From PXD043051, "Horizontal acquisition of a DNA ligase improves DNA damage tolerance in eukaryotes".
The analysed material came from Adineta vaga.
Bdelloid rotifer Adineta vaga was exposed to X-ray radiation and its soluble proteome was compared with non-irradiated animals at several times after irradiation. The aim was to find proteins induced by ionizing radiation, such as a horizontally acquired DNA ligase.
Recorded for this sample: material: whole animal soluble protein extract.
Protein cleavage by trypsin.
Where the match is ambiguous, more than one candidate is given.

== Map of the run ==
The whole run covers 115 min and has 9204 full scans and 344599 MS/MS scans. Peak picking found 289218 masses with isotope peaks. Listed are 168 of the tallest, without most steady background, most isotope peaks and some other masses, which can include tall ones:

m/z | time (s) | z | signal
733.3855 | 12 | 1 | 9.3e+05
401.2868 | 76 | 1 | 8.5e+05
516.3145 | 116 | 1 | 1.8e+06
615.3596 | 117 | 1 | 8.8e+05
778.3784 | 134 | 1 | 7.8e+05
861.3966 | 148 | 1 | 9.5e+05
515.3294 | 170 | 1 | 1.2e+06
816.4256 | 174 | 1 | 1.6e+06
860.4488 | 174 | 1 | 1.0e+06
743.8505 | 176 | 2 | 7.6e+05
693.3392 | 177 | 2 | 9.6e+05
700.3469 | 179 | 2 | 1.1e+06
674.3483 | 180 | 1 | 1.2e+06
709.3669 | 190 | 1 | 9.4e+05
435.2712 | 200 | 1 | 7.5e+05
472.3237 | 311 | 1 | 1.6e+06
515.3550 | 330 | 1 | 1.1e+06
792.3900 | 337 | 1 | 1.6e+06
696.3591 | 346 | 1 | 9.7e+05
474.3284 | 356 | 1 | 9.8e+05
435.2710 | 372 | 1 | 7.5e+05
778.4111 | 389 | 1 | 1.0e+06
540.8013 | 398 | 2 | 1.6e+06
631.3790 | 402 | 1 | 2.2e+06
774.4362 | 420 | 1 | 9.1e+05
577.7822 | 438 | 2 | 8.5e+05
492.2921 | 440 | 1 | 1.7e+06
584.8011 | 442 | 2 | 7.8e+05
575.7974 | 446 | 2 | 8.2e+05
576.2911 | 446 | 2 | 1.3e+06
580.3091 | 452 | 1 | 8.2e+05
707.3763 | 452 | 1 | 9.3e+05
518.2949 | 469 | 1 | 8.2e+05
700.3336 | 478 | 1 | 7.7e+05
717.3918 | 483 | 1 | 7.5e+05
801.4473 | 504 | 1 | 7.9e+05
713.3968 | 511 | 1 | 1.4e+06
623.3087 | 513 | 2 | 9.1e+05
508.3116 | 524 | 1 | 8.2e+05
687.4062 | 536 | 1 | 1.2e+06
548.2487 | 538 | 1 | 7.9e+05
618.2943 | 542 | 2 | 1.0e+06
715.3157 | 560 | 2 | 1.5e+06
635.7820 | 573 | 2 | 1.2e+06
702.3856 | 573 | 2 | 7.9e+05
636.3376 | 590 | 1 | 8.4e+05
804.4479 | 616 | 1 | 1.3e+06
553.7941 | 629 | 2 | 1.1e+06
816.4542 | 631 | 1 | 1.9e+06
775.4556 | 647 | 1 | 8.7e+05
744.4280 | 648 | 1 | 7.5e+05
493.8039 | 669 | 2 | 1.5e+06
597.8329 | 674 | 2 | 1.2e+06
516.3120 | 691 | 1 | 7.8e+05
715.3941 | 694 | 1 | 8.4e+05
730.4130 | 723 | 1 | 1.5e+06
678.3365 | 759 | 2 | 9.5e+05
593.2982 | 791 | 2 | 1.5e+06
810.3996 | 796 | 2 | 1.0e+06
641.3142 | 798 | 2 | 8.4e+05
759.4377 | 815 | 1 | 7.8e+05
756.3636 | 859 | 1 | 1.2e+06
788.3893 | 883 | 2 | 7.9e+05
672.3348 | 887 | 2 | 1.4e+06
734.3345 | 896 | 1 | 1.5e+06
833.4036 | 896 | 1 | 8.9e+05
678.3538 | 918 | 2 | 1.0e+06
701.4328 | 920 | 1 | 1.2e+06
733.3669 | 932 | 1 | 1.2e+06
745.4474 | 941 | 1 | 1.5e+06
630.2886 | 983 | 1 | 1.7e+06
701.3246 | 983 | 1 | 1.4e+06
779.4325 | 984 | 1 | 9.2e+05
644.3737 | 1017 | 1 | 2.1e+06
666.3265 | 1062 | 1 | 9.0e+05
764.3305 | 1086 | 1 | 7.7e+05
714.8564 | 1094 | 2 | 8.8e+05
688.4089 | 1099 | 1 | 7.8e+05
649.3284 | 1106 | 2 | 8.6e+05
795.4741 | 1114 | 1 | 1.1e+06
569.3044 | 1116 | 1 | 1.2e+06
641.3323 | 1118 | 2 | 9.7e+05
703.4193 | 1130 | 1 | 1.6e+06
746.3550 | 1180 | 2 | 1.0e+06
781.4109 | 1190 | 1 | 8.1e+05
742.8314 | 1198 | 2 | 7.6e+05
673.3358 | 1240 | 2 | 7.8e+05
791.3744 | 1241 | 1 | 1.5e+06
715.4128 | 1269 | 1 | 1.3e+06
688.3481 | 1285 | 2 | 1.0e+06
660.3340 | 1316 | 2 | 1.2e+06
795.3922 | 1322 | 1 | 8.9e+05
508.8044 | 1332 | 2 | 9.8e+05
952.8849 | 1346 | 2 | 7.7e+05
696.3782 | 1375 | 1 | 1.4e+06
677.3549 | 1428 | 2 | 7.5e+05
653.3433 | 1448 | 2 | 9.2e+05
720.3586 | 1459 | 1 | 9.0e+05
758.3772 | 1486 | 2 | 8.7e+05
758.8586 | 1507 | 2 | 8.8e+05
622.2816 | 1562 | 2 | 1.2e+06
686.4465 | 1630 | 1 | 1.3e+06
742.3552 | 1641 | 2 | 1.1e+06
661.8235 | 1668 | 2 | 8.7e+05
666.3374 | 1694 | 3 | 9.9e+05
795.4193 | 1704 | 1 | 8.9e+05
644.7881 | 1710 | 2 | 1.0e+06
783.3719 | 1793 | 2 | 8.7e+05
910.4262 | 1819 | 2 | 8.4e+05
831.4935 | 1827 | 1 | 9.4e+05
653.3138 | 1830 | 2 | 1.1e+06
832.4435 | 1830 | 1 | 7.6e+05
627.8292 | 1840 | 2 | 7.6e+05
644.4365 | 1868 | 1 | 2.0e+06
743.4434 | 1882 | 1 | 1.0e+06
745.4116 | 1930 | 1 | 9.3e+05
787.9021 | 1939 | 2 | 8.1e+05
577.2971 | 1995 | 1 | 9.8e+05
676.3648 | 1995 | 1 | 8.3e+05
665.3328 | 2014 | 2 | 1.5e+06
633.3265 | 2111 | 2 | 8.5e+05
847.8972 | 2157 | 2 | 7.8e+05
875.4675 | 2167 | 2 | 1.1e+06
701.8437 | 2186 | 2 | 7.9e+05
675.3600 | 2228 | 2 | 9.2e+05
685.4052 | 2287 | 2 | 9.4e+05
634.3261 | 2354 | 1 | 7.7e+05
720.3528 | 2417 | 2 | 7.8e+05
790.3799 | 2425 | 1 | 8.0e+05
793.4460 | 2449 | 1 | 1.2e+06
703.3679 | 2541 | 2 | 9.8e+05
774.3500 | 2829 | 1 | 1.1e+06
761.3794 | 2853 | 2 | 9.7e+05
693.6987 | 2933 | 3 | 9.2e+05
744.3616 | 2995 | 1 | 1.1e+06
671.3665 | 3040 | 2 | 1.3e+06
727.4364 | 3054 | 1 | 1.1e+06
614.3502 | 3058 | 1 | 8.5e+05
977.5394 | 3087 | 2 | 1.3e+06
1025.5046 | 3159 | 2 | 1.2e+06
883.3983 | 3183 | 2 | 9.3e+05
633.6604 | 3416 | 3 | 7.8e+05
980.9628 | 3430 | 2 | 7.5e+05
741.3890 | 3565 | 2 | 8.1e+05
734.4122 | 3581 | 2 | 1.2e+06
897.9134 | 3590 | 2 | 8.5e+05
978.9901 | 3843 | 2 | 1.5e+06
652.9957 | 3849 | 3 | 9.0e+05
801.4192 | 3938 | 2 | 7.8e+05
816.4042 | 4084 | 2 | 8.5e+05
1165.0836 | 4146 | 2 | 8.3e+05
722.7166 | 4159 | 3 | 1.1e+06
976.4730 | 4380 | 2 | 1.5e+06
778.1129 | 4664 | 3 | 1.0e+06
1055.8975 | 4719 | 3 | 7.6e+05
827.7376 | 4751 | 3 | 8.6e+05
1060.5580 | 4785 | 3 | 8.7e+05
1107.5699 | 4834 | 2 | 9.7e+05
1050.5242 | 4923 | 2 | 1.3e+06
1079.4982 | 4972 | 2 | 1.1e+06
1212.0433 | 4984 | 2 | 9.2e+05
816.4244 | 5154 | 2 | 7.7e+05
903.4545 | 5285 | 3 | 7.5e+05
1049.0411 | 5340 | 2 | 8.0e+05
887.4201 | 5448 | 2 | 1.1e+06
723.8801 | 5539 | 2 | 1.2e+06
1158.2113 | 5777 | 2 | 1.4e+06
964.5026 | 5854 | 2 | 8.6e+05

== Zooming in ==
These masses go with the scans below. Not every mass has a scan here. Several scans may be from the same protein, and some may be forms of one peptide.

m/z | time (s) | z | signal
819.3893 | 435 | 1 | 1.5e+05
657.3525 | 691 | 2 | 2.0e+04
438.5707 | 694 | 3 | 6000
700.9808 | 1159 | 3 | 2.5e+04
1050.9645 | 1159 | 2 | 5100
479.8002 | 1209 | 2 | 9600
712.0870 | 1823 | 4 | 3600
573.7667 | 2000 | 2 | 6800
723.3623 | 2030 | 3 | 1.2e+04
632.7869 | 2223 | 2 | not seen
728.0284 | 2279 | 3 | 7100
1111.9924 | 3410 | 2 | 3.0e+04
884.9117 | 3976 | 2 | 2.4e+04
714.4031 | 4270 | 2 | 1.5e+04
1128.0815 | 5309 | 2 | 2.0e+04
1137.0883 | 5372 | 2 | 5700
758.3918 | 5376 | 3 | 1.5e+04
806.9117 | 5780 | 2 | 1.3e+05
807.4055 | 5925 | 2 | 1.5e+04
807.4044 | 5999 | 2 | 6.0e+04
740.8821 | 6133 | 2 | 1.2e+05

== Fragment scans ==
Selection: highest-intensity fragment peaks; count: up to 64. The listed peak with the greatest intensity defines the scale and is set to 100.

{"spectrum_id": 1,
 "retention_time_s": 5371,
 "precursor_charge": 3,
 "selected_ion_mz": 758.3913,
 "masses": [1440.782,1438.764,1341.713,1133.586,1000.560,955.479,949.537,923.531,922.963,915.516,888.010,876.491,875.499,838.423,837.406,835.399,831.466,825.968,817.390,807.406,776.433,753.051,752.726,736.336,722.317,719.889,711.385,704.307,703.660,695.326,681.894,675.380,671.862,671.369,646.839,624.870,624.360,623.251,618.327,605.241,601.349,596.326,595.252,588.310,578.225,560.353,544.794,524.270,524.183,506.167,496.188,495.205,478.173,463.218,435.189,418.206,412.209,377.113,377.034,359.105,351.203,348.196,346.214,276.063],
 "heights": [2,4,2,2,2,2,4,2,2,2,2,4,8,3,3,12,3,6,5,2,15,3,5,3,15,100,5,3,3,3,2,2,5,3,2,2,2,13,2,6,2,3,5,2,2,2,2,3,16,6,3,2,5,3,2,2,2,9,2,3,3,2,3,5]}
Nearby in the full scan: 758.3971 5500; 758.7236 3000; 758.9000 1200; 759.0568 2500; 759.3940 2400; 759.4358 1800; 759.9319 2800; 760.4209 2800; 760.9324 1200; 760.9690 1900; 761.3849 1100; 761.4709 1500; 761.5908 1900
Fragment ions:
y3 +FGK	351.203
y5 +HI	601.349
y8 +SNL	915.516
y12	1341.713
y12 2+	671.369
y13 +P	1438.764
y13 2+	719.889
y14 2+ +L	776.433
y15 2+ +V	825.968
y16 2+ +V	875.499
b2 +C(cam)D	276.063
b3 +T	377.113
b4 +F	524.183
b5 +V	623.251
b6 +V	722.317
b7 +L	835.399
y13-NH3 2+	711.385
b3-H2O	359.105
b4-H2O	506.167
b5-H2O	605.241
b6-H2O	704.307
b7-H2O	817.390
a4	496.188
a5	595.252
a7	807.406
precursor-NH3 3+	752.726
internal FVV	346.214
internal DTFV	463.218
internal PPLTD	524.270
Peptide candidates:
1. C(cam)DTFVVLPPLTDSNLHIFGK | confident, 99%
From: Secernin-3 (EDS130_LOCUS11559, A0A814C2P7, Adineta ricciae)

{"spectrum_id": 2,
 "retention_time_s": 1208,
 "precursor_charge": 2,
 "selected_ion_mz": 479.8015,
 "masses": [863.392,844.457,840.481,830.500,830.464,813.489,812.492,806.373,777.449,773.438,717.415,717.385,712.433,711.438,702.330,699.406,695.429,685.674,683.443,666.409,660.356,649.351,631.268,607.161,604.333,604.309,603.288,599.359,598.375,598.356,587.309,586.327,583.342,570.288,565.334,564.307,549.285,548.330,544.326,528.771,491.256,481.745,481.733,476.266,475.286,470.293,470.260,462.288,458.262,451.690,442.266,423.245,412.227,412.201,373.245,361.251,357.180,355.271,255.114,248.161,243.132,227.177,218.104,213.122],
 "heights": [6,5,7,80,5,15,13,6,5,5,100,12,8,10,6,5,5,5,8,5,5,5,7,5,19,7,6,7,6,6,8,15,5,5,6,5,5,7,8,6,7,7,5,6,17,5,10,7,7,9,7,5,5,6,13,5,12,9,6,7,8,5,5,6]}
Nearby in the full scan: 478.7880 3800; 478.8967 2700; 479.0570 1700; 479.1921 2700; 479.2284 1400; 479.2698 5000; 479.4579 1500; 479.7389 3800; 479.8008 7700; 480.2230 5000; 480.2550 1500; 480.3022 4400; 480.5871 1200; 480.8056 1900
Fragment ions:
y2 +TK	248.161
y4 +NL	475.286
y5 +E	604.333
y6 +L	717.415
y7 +L	830.500
b3 +KLL	355.271
b5 +EN	598.356
b6 +L	711.438
b7 +T	812.492
y4-NH3	458.262
y5-H2O	586.327
y5-NH3	587.309
y6-H2O	699.406
a6	683.443
internal LL	227.177
internal LEN	357.180
internal LLEN	470.260
Peptide candidates:
1. KLLENLTK | confident, 99%
From: a variant or close relative of Secernin-3 (EDS130_LOCUS11559, A0A814C2P7, Adineta ricciae)

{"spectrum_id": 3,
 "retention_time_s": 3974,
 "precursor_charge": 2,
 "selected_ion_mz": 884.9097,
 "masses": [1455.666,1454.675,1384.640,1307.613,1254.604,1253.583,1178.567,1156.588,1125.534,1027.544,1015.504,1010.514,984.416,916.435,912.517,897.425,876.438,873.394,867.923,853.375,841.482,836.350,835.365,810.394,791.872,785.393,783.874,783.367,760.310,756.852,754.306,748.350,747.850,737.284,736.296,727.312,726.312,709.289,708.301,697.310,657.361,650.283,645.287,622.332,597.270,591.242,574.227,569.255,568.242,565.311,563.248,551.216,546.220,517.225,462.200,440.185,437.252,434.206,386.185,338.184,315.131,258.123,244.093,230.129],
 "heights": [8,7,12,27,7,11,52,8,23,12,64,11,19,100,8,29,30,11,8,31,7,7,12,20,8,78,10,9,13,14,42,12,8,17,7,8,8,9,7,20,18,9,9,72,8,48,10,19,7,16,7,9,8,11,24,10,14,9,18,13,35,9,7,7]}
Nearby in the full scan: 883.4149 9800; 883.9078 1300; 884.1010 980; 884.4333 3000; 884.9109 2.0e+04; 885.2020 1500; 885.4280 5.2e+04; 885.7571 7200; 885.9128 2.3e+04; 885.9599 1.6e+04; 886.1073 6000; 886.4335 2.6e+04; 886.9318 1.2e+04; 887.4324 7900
Fragment ions:
y2 +YR	338.184
y3 +V	437.252
y4 +Q	565.311
y5 +G	622.332
y6 +Y	785.393
y7 +M	916.435
y8 +V	1015.504
y9 +Y	1178.567
y10 +E	1307.613
y11 +F	1454.675
y12 2+ +Q	791.872
b3 +ADQ	315.131
b4 +F	462.200
b5 +E	591.242
b6 +Y	754.306
b7 +V	853.375
b8 +M	984.416
y12-NH3 2+	783.367
b6-H2O	736.296
b6-NH3	737.284
b7-H2O	835.365
b7-NH3	836.350
a4	434.206
a5	563.248
a6	726.312
internal DQ	244.093
internal FEY	440.185
internal QFEY	568.242
y12-NH3 2+ M+1	783.874
Peptide candidates:
1. ADQFEYVMYGQVYR | confident, 99%
From: DNA-directed RNA polymerases I, II, and III subunit RPABC3 (XAT740_LOCUS8323, A0A814A0H7, Adineta ricciae)
Looks chimeric with: AWQMQDLSLQC(cam)AYR, 2+, precursor 885.42. Ions: b2 258.123, b3 386.185, b4 517.225, y4 569.255, b5 645.287, y5 697.310, b6 760.310, y6 810.394, b7 873.394, y7 897.425, y8 1010.514, y9 1125.534, y11 1384.640

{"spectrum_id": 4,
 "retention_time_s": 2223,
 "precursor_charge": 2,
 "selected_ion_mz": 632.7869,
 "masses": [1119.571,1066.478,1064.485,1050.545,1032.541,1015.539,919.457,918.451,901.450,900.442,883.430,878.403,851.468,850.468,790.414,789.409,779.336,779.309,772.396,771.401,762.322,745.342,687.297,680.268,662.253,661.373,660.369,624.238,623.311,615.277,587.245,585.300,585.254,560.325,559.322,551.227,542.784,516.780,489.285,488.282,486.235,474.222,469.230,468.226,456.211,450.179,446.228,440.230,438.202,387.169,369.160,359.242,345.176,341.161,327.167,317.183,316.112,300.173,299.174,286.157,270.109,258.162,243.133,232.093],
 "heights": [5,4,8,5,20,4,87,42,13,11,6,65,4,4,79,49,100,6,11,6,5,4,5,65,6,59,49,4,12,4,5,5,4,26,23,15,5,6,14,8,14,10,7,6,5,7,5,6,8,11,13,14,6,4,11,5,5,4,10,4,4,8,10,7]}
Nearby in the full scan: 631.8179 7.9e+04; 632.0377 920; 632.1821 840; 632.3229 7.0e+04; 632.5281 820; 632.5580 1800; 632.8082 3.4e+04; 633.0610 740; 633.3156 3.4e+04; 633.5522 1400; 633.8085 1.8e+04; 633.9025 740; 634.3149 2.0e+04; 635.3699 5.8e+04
Fragment ions:
y3 +C(cam)DR	450.179
y4 +T	551.227
y5 +E	680.268
y6 +V	779.336
y7 +V	878.403
y8 +W	1064.485
b3 +EAW	387.169
b4 +V	486.235
b5 +V	585.300
y5-H2O	662.253
b3-H2O	369.160
b4-H2O	468.226
Peptide candidates:
1. EAWVVETC(cam)DR | confident, 99%
From: Secernin-3 (EDS130_LOCUS11559, A0A814C2P7, Adineta ricciae)
Looks chimeric with: SGSLEETAEAIR, 2+, precursor 631.82. Ions: b3 232.093, b4 345.176, y3 359.242, b5 474.222, y4 488.282, y5 559.322, y6 660.369, y7 789.409, y8 918.451

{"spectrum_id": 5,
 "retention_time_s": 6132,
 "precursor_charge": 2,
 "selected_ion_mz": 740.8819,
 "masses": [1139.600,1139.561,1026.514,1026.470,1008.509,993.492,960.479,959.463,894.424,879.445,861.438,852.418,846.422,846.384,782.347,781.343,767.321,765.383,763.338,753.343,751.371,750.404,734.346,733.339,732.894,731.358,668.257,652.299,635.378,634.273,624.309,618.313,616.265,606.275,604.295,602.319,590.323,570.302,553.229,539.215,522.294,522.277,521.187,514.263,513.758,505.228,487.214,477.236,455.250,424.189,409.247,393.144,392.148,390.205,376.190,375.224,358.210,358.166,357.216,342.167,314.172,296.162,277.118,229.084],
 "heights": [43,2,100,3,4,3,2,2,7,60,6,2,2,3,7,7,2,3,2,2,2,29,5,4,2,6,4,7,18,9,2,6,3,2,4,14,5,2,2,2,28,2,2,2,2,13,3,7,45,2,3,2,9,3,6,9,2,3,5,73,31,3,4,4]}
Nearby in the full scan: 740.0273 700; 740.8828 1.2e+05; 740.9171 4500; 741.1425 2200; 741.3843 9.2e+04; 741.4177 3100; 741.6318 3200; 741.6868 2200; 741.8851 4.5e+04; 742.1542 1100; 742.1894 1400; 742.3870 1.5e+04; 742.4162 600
Fragment ions:
y3 +EVK	375.224
y4 +F	522.294
y5 +I	635.378
y6 +D	750.404
y7 +E	879.445
y8 +F	1026.514
y8 2+	513.758
y9 +L	1139.600
y9 2+	570.302
b2 +(ac)-AD	229.084
b3 +I	342.167
b4 +L	455.250
b5 +F	602.319
b6 +E	731.358
b7 +D	846.384
b8 +I	959.463
y3-H2O	357.216
y7-H2O	861.438
y8-H2O	1008.509
a3	314.172
internal FE	277.118
internal DIF	376.190
internal LFE	390.205
internal FED	392.148
internal LFED	505.228
y8 2+ M+1	514.263
Peptide candidates:
1. (ac)-ADILFEDIFEVK | confident, 99%
From: DNA-directed RNA polymerases I, II, and III subunit RPABC3 (XAT740_LOCUS8323, A0A814A0H7, Adineta ricciae)

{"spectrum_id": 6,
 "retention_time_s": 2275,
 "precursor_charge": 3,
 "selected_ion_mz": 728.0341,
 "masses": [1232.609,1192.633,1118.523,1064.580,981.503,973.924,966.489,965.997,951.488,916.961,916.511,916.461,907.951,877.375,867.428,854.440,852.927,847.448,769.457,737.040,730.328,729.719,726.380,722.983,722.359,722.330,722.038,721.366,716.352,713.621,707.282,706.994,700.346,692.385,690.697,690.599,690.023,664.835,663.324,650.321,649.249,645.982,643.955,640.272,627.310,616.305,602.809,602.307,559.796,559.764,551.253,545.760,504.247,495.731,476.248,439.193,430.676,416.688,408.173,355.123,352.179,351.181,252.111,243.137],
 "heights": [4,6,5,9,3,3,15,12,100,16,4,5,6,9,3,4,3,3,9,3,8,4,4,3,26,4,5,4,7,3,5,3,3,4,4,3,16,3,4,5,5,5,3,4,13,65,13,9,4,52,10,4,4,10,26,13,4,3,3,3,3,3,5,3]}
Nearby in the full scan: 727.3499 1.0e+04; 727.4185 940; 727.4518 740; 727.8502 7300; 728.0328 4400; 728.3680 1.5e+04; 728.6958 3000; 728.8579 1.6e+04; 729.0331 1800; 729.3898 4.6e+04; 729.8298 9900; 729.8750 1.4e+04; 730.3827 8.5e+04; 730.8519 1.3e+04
Fragment ions: none made
Peptide candidates: unknown

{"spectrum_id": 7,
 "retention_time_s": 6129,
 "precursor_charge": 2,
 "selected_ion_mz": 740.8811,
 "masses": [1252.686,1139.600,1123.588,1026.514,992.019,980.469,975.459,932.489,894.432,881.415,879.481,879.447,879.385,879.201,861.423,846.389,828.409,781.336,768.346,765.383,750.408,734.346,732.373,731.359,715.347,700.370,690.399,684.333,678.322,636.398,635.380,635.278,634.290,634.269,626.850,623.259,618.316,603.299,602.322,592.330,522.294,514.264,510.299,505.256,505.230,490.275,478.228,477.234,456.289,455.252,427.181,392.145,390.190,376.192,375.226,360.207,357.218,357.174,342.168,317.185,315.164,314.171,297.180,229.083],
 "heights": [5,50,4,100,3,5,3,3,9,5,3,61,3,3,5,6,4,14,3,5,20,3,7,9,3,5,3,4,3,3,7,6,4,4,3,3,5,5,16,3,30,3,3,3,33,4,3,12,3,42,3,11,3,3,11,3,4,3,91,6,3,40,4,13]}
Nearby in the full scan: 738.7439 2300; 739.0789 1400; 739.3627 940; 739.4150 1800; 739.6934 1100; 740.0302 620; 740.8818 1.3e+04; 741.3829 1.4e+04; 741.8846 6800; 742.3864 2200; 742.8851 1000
Same precursor as scan 5 and at about the same time. The peaks in common include scan 5's b7, y3, y4, y5, y6, y7, y8 and y9.
Fragment ions:
y3 +EVK	375.226
y4 +F	522.294
y5 +I	635.380
y6 +D	750.408
y7 +E	879.447
y8 +F	1026.514
y9 +L	1139.600
y10 +I	1252.686
y10 2+	626.850
b2 +(ac)-AD	229.083
b3 +I	342.168
b4 +L	455.252
b5 +F	602.322
b6 +E	731.359
b7 +D	846.389
y3-H2O	357.218
a3	314.171
precursor-NH3 2+	732.373
internal FED	392.145
internal LFED	505.230
Peptide candidates:
1. (ac)-ADILFEDIFEVK | confident, 99%
From: DNA-directed RNA polymerases I, II, and III subunit RPABC3 (XAT740_LOCUS8323, A0A814A0H7, Adineta ricciae)

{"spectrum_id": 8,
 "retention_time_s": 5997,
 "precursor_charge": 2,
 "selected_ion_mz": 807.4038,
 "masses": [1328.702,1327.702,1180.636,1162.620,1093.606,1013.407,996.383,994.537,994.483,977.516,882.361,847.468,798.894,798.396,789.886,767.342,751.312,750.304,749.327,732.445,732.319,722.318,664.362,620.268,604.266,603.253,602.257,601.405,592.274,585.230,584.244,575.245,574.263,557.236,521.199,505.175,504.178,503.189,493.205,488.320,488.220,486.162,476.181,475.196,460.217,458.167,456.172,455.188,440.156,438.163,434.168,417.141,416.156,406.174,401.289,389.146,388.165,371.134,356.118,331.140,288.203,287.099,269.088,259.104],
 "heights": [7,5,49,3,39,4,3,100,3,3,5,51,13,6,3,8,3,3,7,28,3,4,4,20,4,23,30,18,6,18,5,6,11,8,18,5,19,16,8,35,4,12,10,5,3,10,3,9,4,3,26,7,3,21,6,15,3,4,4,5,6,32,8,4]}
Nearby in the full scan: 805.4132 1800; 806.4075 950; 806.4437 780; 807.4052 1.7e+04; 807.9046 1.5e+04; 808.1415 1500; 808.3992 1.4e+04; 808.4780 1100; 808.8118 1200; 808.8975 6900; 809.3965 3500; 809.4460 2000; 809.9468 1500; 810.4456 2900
Fragment ions:
y2 +LR	288.203
y3 +I	401.289
y4 +S	488.320
y5 +I	601.405
y6 +M	732.445
y7 +D	847.468
y8 +F	994.537
y9 +V	1093.606
y10 +S	1180.636
y11 +F	1327.702
y11 2+	664.362
b3 +N(deam)GN	287.099
b4 +F	434.168
b5 +S	521.199
b6 +V	620.268
b7 +F	767.342
b8 +D	882.361
b9 +M	1013.407
y8-NH3	977.516
y10-H2O	1162.620
b3-H2O	269.088
b4-H2O	416.156
b4-NH3	417.141
b5-H2O	503.189
b5-NH3	504.178
b6-H2O	602.257
b6-NH3	603.253
b7-H2O	749.327
b7-NH3	750.304
b9-NH3	996.383
a3	259.104
a4	406.174
a5	493.205
a6	592.274
precursor-H2O 2+	798.396
precursor-NH3 2+	798.894
y11 M+1	1328.702
Peptide candidates:
1. N(deam)GNFSVFDMISILR | fairly confident, 85%
2. NGN(deam)FSVFDMISILR | doubtful, 10%
From: Secernin-3 (EDS130_LOCUS11559, A0A814C2P7, Adineta ricciae)

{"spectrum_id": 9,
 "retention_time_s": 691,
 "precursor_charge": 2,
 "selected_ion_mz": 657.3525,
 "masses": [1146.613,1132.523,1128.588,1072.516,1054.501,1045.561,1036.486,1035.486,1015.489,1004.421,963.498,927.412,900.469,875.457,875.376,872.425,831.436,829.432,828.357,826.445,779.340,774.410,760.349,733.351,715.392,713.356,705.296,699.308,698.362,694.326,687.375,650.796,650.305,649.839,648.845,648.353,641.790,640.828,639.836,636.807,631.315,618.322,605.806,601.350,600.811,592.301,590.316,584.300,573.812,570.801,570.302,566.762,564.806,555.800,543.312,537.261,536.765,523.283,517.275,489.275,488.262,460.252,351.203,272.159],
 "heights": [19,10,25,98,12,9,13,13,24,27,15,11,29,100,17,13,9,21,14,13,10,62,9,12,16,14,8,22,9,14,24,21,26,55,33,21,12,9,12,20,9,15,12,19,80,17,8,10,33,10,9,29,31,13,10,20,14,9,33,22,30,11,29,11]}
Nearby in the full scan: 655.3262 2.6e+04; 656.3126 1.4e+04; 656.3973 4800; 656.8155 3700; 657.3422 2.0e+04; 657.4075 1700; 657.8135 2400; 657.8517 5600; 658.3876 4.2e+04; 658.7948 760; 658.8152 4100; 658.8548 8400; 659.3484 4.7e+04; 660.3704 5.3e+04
Fragment ions:
y3 +GFK	351.203
y4 +H	488.262
y5 +L	601.350
y6 +N	715.392
y7 +N	829.432
y8 +A	900.469
y9 +D	1015.489
y10 +G	1072.516
y10 2+	536.765
y11 2+ +K	600.811
b7	713.356
b8 +L	826.445
b9 +H	963.498
b11 2+ +GF	584.300
y6-NH3	698.362
y10-H2O	1054.501
y11-NH3 2+	592.301
precursor-H2O 2+	648.353
precursor-NH3 2+	648.845
Peptide candidates:
1. LKGDANNLHGFK | confident, 99%
From: DNA-directed RNA polymerases I, II, and III subunit RPABC3 (XAT740_LOCUS8323, A0A814A0H7, Adineta ricciae)

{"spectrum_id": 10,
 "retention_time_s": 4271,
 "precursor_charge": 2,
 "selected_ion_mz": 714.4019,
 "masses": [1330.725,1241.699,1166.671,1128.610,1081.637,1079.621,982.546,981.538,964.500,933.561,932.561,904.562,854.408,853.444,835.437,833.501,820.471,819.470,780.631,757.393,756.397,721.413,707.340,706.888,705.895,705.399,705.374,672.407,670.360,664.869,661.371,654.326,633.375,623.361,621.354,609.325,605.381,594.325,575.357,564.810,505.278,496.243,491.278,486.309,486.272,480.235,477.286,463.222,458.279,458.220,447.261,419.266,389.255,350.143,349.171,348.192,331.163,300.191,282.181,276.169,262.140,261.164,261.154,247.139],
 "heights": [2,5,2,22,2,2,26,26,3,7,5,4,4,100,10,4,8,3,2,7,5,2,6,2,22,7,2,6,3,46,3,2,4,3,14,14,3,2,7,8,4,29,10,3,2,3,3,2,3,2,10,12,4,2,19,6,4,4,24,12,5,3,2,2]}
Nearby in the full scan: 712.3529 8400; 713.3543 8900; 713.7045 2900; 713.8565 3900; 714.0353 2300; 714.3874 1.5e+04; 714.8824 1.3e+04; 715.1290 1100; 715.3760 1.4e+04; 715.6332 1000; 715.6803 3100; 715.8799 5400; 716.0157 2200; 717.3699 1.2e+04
Fragment ions:
y2 +DK	262.140
y3 +S	349.171
y4 +F	496.243
y5 +I	609.325
y6 +F	756.397
y7 +P	853.444
y8 +K	981.538
y8 2+	491.278
y9 +F	1128.610
y9 2+	564.810
y10 +L	1241.699
y10 2+	621.354
y11 2+ +S	664.869
b3 +VSL	300.191
b4 +F	447.261
b5 +K	575.357
b6 +P	672.407
b7 +F	819.470
b8 +I	932.561
b9 +F	1079.621
b10 +S	1166.671
y3-H2O	331.163
y7-H2O	835.437
y8-NH3	964.500
b3-H2O	282.181
b8-NH3 2+	458.279
a4	419.266
a8	904.562
precursor-H2O 2+	705.399
precursor-NH3 2+	705.895
internal FK	276.169
internal SLF	348.192
internal LFK	389.255
internal IFSD	463.222
internal LFKP	486.309
internal PFIF	505.278
internal PFIFSD	707.340
y8 M+1	982.546
Peptide candidates:
1. VSLFKPFIFSDK | confident, 99%
From: Secernin-3 (EDS130_LOCUS11559, A0A814C2P7, Adineta ricciae)

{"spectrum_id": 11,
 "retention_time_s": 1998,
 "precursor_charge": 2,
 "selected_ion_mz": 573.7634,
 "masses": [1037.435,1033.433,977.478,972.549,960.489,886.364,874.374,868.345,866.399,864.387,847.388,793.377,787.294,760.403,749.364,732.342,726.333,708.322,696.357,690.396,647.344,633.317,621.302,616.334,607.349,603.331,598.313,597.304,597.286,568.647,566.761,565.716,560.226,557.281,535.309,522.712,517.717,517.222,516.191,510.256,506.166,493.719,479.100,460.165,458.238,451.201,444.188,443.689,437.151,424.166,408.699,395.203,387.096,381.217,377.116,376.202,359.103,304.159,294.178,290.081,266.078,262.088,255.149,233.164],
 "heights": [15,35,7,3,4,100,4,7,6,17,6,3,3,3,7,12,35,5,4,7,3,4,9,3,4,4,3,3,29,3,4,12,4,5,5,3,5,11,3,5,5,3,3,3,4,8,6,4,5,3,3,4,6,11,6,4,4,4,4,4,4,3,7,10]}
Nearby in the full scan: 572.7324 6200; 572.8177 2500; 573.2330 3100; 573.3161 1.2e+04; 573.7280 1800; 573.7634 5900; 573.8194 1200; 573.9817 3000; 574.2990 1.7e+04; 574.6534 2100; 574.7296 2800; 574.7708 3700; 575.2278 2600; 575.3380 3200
Fragment ions:
y2 +FK	294.178
y3 +S	381.217
y4 +E	510.256
y5 +S	597.286
y6 +E	726.333
y7 +C(cam)	886.364
y7 2+	443.689
y8 +F	1033.433
y8 2+	517.222
y6-H2O	708.322
y7-H2O	868.345
a2	233.164
internal C(cam)E-CO	262.088
internal C(cam)E	290.081
internal C(cam)ES-H2O	359.103
internal C(cam)ES	377.116
internal FC(cam)E	437.151
Peptide candidates:
1. IFC(cam)ESESFK | confident, 99%
From: DNA-directed RNA polymerases I, II, and III subunit RPABC3 (XAT740_LOCUS8323, A0A814A0H7, Adineta ricciae)

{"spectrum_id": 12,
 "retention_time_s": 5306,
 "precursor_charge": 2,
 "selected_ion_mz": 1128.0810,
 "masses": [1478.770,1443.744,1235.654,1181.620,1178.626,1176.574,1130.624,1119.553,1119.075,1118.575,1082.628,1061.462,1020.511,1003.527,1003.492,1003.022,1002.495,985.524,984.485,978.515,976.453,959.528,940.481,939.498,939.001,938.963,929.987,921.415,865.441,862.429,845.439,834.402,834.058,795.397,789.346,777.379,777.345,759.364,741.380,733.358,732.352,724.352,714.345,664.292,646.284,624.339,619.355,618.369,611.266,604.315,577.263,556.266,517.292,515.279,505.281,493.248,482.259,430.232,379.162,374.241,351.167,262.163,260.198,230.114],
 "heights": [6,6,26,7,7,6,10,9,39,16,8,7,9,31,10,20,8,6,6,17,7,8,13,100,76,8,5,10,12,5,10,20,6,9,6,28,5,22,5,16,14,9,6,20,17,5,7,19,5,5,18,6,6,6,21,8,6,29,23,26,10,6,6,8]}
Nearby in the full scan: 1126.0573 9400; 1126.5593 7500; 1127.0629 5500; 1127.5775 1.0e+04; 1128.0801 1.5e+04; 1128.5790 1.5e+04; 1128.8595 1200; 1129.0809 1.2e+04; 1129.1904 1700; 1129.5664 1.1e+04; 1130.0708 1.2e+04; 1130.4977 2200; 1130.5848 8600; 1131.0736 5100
Fragment ions:
y2 +LK	260.198
y3 +N	374.241
y4 +M	505.281
y5 +I	618.369
y8 +C(cam)SL	978.515
y11 +GTV	1235.654
y14 +GSV	1478.770
y18 2+	939.001
y18-H2O 2+	929.987
y18 2+ M+1	939.498
Peptide candidates:
1. SYKPTSLGSVGTVC(cam)SLIMNLK | fairly confident, 90%
From: Peptidase C45 hydrolase domain-containing protein (EDS130_LOCUS9369, A0A813Z2Z5, Adineta ricciae)

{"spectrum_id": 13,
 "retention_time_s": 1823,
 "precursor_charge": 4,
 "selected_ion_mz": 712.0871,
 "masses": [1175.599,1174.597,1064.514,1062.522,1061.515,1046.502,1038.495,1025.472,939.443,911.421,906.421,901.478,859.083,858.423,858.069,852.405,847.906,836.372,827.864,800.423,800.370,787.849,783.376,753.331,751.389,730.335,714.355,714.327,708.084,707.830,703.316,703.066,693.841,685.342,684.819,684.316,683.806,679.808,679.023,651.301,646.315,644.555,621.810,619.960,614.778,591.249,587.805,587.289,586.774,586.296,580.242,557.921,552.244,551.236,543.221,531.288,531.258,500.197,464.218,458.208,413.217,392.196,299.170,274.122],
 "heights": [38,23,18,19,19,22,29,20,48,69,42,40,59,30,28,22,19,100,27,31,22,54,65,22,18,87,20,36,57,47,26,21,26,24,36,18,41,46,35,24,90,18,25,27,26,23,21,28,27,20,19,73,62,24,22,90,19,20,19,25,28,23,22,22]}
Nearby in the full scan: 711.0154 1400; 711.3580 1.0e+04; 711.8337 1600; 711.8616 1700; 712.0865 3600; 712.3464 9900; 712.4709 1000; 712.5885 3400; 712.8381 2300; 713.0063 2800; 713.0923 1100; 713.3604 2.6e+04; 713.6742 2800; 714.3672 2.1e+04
Fragment ions:
y5	531.288
y6 +D	646.315
y7 +H	783.376
y7 2+	392.196
y8 +Q	911.421
y9 +N	1025.472
y10 2+ +F	586.774
y11 2+ +E	651.301
y12 2+ +G	679.808
y13 2+ +T	730.335
y14 2+ +D	787.849
y15 2+ +P	836.372
y15 3+	557.921
y23 3+	858.069
b2 +IC(cam)	274.122
b9	1046.502
b10 +K	1174.597
b10 2+	587.805
b12 2+ +PD	693.841
y4-NH3	413.217
y15-NH3 2+	827.864
b4-H2O	458.208
b12-H2O 2+	684.819
precursor-NH3 4+	707.830
internal PDTGE	500.197
precursor-NH3 4+ M+1	708.084
Peptide candidates:
1. IC(cam)TTLREDGKPDTGEFNQHDTAPSR | confident, 99%
From: DNA-directed RNA polymerases I, II, and III subunit RPABC3 (XAT740_LOCUS8323, A0A814A0H7, Adineta ricciae)

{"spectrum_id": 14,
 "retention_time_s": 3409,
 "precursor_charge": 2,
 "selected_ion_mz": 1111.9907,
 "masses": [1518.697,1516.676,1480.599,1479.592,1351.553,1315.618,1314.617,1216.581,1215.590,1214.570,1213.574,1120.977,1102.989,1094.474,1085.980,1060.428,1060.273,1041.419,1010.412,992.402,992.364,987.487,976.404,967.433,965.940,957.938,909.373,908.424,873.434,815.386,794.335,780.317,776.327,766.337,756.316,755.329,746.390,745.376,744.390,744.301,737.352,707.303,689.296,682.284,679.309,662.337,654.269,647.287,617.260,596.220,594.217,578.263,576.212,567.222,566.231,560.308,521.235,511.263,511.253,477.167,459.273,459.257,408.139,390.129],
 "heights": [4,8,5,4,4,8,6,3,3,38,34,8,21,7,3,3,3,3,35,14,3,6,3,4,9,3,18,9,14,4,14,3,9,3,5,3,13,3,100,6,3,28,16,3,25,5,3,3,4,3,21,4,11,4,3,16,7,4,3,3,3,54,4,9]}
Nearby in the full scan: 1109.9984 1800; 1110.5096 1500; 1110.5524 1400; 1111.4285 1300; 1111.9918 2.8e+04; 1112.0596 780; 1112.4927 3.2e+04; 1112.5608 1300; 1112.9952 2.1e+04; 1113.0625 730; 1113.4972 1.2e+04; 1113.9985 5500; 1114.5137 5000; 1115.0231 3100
Fragment ions: none made
Peptide candidates: not identified

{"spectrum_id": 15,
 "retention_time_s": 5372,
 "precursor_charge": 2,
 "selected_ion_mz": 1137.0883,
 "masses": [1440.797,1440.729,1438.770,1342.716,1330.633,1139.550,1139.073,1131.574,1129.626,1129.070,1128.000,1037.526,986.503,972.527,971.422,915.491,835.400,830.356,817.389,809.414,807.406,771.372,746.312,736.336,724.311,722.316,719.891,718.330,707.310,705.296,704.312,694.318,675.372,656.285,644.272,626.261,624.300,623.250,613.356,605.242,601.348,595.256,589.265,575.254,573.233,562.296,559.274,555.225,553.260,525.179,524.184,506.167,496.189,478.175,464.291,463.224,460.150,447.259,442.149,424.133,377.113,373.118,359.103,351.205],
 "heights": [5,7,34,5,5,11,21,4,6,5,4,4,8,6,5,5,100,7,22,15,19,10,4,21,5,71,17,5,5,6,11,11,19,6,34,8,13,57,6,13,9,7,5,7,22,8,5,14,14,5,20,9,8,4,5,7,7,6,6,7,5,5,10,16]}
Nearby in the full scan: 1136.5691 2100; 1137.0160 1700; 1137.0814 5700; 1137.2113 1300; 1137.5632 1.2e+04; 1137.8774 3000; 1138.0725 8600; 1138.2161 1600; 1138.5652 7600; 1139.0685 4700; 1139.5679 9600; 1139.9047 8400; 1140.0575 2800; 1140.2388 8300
Same neutral mass as scan 1, in a different charge state and at about the same time. The peaks in common include that scan's b4, b5, b6, b7, y3, y5, y13 and y13 2+.
Fragment ions:
y3 +FGK	351.205
y4 +I	464.291
y5 +H	601.348
y8 +SNL	915.491
y10 +TD	1131.574
y13 +PPL	1438.770
y13 2+	719.891
b3 +C(cam)DT	377.113
b4 +F	524.184
b5 +V	623.250
b6 +V	722.316
b7 +L	835.400
y4-NH3	447.259
b3-H2O	359.103
b4-H2O	506.167
b5-H2O	605.242
b6-H2O	704.312
b7-H2O	817.389
a4	496.189
a5	595.256
a7	807.406
Peptide candidates:
1. C(cam)DTFVVLPPLTDSNLHIFGK | confident, 99%
From: Secernin-3 (EDS130_LOCUS11559, A0A814C2P7, Adineta ricciae)

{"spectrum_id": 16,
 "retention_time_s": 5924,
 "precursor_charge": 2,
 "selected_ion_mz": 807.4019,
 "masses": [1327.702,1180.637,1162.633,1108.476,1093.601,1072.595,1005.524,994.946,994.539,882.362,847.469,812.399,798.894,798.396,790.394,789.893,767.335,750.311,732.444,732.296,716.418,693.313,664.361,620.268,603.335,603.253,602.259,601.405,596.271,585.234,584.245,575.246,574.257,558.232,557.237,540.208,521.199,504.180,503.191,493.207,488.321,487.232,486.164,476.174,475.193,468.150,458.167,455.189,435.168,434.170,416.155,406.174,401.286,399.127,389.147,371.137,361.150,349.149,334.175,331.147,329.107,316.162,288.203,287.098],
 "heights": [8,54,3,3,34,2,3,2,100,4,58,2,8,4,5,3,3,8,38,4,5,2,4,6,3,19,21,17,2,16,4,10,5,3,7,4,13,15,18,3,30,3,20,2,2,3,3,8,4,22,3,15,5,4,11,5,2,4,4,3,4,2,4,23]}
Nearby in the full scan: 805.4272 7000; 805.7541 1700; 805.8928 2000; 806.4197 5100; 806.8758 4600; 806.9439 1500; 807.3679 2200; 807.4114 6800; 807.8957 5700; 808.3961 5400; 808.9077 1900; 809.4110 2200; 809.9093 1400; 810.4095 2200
The same precursor as scan 8. The peaks in common include that scan's y5, y6, y7, y8, y9, y10, y11 and y11 2+.
Fragment ions:
y2 +LR	288.203
y3 +I	401.286
y4 +S	488.321
y5 +I	601.405
y6 +M	732.444
y7 +D	847.469
y8 +F	994.539
y9 +V	1093.601
y10 +S	1180.637
y11 +F	1327.702
y11 2+	664.361
b3 +N(deam)GN	287.098
b4 +F	434.170
b5 +S	521.199
b6 +V	620.268
b7 +F	767.335
b8 +D	882.362
y10-H2O	1162.633
b4-H2O	416.155
b5-H2O	503.191
b6-H2O	602.259
b7-NH3	750.311
b10-H2O	1108.476
a4	406.174
a5	493.207
precursor-H2O 2+	798.396
precursor-NH3 2+	798.894
internal FSV	334.175
internal NFS	349.149
Peptide candidates:
1. N(deam)GNFSVFDMISILR | fairly confident, 95%
From: Secernin-3 (EDS130_LOCUS11559, A0A814C2P7, Adineta ricciae)

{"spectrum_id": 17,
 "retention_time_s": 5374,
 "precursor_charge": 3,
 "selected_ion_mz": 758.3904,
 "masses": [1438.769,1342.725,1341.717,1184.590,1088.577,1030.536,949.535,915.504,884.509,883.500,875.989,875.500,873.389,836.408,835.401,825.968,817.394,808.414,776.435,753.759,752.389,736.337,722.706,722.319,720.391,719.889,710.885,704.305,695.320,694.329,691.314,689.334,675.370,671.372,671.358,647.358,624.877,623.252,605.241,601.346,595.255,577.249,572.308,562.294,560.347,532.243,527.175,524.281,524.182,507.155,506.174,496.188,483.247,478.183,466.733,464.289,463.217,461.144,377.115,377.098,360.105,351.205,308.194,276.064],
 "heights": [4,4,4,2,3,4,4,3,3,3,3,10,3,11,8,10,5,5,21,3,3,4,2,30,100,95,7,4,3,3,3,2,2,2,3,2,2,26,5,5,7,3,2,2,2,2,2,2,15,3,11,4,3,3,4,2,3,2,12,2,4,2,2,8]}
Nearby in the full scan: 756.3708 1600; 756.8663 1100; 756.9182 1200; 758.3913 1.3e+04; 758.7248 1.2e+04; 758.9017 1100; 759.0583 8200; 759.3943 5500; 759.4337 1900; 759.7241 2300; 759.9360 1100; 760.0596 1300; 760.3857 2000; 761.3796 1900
The same precursor as scan 1 and at about the same time. The peaks in common include scan 1's y8, y12, y12 2+, y13, y13 2+, y14 2+, y15 2+ and y16 2+.
Fragment ions:
y3 +FGK	351.205
y4 +I	464.289
y5 +H	601.346
y8 +SNL	915.504
y9 +D	1030.536
y12 +PLT	1341.717
y12 2+	671.358
y13 +P	1438.769
y13 2+	719.889
y14 2+ +L	776.435
y15 2+ +V	825.968
y16 2+ +V	875.500
b2 +C(cam)D	276.064
b3 +T	377.115
b4 +F	524.182
b5 +V	623.252
b6 +V	722.319
b7 +L	835.401
y13-H2O 2+	710.885
b4-H2O	506.174
b5-H2O	605.241
b6-H2O	704.305
b7-H2O	817.394
a4	496.188
a5	595.255
precursor-H2O 3+	752.389
internal DTFV	463.217
y13 2+ M+1	720.391
y12 M+1	1342.725
Peptide candidates:
1. C(cam)DTFVVLPPLTDSNLHIFGK | confident, 99%
From: Secernin-3 (EDS130_LOCUS11559, A0A814C2P7, Adineta ricciae)

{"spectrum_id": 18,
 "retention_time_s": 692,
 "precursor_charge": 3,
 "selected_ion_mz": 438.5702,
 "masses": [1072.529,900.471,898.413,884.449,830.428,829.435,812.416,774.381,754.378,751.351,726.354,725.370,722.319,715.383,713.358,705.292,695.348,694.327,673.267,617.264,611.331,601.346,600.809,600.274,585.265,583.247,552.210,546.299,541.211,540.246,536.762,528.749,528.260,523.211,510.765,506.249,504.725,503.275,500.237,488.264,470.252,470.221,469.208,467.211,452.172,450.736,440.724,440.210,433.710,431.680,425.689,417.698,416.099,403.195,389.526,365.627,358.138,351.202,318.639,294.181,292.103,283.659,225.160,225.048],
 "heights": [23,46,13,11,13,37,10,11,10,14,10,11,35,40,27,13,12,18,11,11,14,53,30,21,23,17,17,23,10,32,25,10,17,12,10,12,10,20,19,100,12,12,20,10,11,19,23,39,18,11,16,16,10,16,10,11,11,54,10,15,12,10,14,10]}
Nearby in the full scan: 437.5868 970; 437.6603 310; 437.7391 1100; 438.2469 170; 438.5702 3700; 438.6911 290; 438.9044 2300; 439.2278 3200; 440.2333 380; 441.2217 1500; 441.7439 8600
Same neutral mass as scan 9, in a different charge state and at about the same time. Recurring here: that scan's y4, y5, y6, y7, y8, y10, y10 2+ and y11 2+.
Fragment ions:
y2 +FK	294.181
y3 +G	351.202
y4 +H	488.264
y5 +L	601.346
y6 +N	715.383
y7 +N	829.435
y8 +A	900.471
y8 2+	450.736
y10 +GD	1072.529
y10 2+	536.762
y11 2+ +K	600.809
b7	713.358
b10 2+ +LHG	510.765
y4-H2O	470.252
y7-NH3	812.416
b2-NH3	225.160
b7-H2O	695.348
internal GDAN	358.138
Peptide candidates:
1. LKGDANNLHGFK | confident, 99%
From: DNA-directed RNA polymerases I, II, and III subunit RPABC3 (XAT740_LOCUS8323, A0A814A0H7, Adineta ricciae)

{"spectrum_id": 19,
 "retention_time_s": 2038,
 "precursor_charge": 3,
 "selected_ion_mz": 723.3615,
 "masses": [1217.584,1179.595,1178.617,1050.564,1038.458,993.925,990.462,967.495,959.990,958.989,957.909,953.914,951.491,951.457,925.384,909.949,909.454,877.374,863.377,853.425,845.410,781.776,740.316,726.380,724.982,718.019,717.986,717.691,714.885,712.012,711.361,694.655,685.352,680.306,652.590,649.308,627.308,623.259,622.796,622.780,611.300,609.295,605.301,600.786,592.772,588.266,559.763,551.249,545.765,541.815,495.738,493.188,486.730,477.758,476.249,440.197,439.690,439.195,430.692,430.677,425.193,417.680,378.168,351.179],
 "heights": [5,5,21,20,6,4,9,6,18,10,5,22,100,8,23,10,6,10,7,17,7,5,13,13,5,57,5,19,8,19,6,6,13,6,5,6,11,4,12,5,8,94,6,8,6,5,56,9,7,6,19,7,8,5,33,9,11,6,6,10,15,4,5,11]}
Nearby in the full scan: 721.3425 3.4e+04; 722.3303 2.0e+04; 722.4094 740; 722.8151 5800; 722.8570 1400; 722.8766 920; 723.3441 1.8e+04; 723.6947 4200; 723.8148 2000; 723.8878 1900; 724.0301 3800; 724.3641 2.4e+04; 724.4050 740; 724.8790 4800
Fragment ions:
y5	627.308
y6 +V	726.380
y8 +PQ	951.491
y8 2+	476.249
y9 +V	1050.564
y10 +Q	1178.617
y12 2+ +HI	714.885
y15 2+ +QC(cam)T	909.454
y16 2+ +V	958.989
y17 3+ +H	685.352
b3 +NHV	351.179
b6 +QC(cam)T	740.316
b7 +H	877.374
b7 2+	439.195
b8 +I	990.462
b8 2+	495.738
b9 2+ +Q	559.763
b10 +V	1217.584
b10 2+	609.295
b7-NH3 2+	430.677
b8-H2O 2+	486.730
b9-NH3 2+	551.249
b10-NH3 2+	600.786
b11-NH3 2+	649.308
precursor-NH3 3+	717.691
y15 2+ M+1	909.949
Peptide candidates:
1. NHVQC(cam)THIQVPQVSTTYR | confident, 99%
From: Secernin-3 (EDS130_LOCUS11559, A0A814C2P7, Adineta ricciae)

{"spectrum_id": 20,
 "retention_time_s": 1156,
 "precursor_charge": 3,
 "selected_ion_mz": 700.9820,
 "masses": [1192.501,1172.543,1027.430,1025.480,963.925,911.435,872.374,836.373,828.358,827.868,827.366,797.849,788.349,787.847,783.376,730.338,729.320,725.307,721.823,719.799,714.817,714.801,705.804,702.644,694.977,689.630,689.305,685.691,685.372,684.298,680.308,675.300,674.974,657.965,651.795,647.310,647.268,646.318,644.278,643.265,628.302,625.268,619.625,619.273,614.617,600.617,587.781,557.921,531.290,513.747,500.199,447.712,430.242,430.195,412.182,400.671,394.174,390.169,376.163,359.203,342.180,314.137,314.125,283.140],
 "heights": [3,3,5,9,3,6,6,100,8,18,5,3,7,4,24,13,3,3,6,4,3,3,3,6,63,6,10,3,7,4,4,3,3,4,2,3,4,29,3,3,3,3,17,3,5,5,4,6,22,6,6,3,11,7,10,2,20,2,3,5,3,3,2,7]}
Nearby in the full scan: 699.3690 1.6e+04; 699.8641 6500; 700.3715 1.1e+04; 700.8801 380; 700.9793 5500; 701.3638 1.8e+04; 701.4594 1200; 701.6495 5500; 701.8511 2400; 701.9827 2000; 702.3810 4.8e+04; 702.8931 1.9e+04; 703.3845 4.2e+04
Against scan 13, the neutral mass is about 744.40 Da lighter. Shared peaks include scan 13's y5, y6, y7, y8, y9, y13 2+, y14 2+ and y15 2+. Shifted by that mass: scan 13's b10 to 430.195 (b4 here).
Fragment ions:
y3 +PSR	359.203
y4 +A	430.242
y5 +T	531.290
y6 +D	646.318
y7 +H	783.376
y8 +Q	911.435
y9 +N	1025.480
y10 +F	1172.543
y13 2+ +TGE	730.338
y14 2+ +D	787.847
y15 2+ +P	836.373
y16 3+ +K	600.617
y17 3+ +G	619.625
y18 3+ +D	657.965
b4	430.195
y3-NH3	342.180
y6-H2O	628.302
y8-NH3 2+	447.712
y13-NH3 2+	721.823
y15-H2O 2+	827.366
y15-NH3 2+	827.868
b4-H2O	412.182
b7-H2O	725.307
b13-NH3 2+	719.799
precursor-H2O 3+	694.977
internal PDT	314.137
internal PDTGE	500.199
internal PDTGEF	647.268
y14 2+ M+1	788.349
Peptide candidates:
1. EDGKPDTGEFNQHDTAPSR | confident, 99%
From: DNA-directed RNA polymerases I, II, and III subunit RPABC3 (XAT740_LOCUS8323, A0A814A0H7, Adineta ricciae)

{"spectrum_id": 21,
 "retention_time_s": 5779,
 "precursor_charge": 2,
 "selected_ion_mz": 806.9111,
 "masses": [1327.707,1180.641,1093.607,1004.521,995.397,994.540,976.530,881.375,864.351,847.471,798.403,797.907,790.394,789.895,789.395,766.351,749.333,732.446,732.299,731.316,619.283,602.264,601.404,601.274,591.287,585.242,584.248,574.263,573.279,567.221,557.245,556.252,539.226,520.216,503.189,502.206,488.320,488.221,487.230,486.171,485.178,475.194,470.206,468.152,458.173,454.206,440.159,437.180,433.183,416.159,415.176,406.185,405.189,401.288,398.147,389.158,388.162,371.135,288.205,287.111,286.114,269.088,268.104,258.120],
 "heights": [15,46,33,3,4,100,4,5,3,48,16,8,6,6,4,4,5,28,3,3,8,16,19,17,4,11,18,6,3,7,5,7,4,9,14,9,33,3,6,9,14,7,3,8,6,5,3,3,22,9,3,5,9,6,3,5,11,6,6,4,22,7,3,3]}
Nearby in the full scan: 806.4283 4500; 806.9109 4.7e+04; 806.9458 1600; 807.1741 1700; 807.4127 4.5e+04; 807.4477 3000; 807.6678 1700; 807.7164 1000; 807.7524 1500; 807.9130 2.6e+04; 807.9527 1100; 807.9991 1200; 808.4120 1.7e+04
Against scan 16, this peptide measures about 0.98 Da lighter. Recurring here: scan 16's y4, y5, y6, y7, y8, y9, y10 and y11. Shifted by that mass: that scan's b3 to 286.114, b4 to 433.183, b5 to 520.216, b6 to 619.283, b7 to 766.351.
Fragment ions:
y2 +LR	288.205
y3 +I	401.288
y4 +S	488.320
y5 +I	601.404
y6 +M	732.446
y7 +D	847.471
y8 +F	994.540
y9 +V	1093.607
y10 +S	1180.641
y11 +F	1327.707
b3 +NGN	286.114
b4 +F	433.183
b5 +S	520.216
b6 +V	619.283
b7 +F	766.351
b8 +D	881.375
y8-H2O	976.530
b3-H2O	268.104
b3-NH3	269.088
b4-H2O	415.176
b4-NH3	416.159
b5-H2O	502.206
b5-NH3	503.189
b6-H2O	601.274
b7-NH3	749.333
b8-NH3	864.351
b9-NH3	995.397
a3	258.120
a4	405.189
a6	591.287
precursor-H2O 2+	797.907
precursor-NH3 2+	798.403
Peptide candidates:
1. NGNFSVFDMISILR | confident, 99%
From: Secernin-3 (EDS130_LOCUS11559, A0A814C2P7, Adineta ricciae)

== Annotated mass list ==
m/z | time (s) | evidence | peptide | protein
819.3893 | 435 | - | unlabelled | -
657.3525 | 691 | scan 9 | LKGDANNLHGFK | DNA-directed RNA polymerases I, II, and III subunit RPABC3 (A0A814A0H7)
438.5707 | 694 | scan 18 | LKGDANNLHGFK | DNA-directed RNA polymerases I, II, and III subunit RPABC3 (A0A814A0H7)
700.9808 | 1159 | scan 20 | EDGKPDTGEFNQHDTAPSR | DNA-directed RNA polymerases I, II, and III subunit RPABC3 (A0A814A0H7)
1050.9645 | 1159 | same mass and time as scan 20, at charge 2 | EDGKPDTGEFNQHDTAPSR | DNA-directed RNA polymerases I, II, and III subunit RPABC3 (A0A814A0H7)
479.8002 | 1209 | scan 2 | KLLENLTK | a variant or close relative of Secernin-3 (A0A814C2P7)
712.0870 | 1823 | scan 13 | IC(cam)TTLREDGKPDTGEFNQHDTAPSR | DNA-directed RNA polymerases I, II, and III subunit RPABC3 (A0A814A0H7)
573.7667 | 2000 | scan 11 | IFC(cam)ESESFK | DNA-directed RNA polymerases I, II, and III subunit RPABC3 (A0A814A0H7)
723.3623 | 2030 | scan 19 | NHVQC(cam)THIQVPQVSTTYR | Secernin-3 (A0A814C2P7)
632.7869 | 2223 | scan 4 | EAWVVETC(cam)DR | Secernin-3 (A0A814C2P7)
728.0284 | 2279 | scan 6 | unlabelled | -
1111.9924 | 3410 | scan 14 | unlabelled | -
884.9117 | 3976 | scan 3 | ADQFEYVMYGQVYR | DNA-directed RNA polymerases I, II, and III subunit RPABC3 (A0A814A0H7)
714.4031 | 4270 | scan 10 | VSLFKPFIFSDK | Secernin-3 (A0A814C2P7)
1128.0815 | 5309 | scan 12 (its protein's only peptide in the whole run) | SYKPTSLGSVGTVC(cam)SLIMNLK | Peptidase C45 hydrolase domain-containing protein (A0A813Z2Z5) (rests on one peptide)
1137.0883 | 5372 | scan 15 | C(cam)DTFVVLPPLTDSNLHIFGK | Secernin-3 (A0A814C2P7)
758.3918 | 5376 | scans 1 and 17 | C(cam)DTFVVLPPLTDSNLHIFGK | Secernin-3 (A0A814C2P7)
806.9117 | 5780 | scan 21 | NGNFSVFDMISILR | Secernin-3 (A0A814C2P7)
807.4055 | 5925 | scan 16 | N(deam)GNFSVFDMISILR | Secernin-3 (A0A814C2P7)
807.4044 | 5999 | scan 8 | N(deam)GNFSVFDMISILR (site uncertain) | Secernin-3 (A0A814C2P7)
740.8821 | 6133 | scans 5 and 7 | (ac)-ADILFEDIFEVK | DNA-directed RNA polymerases I, II, and III subunit RPABC3 (A0A814A0H7)

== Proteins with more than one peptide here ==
- Scans 1, 2, 4, 8, 10, 15, 16, 17, 19 and 21: 6 peptides of Secernin-3 (EDS130_LOCUS11559, A0A814C2P7, Adineta ricciae) or of its close relatives.
- Scans 3, 5, 7, 9, 11, 13, 18 and 20: 6 peptides of DNA-directed RNA polymerases I, II, and III subunit RPABC3 (XAT740_LOCUS8323, A0A814A0H7, Adineta ricciae). These scans cover residues 2-13, 28-36, 60-98 and 125-136 of its 150 residues.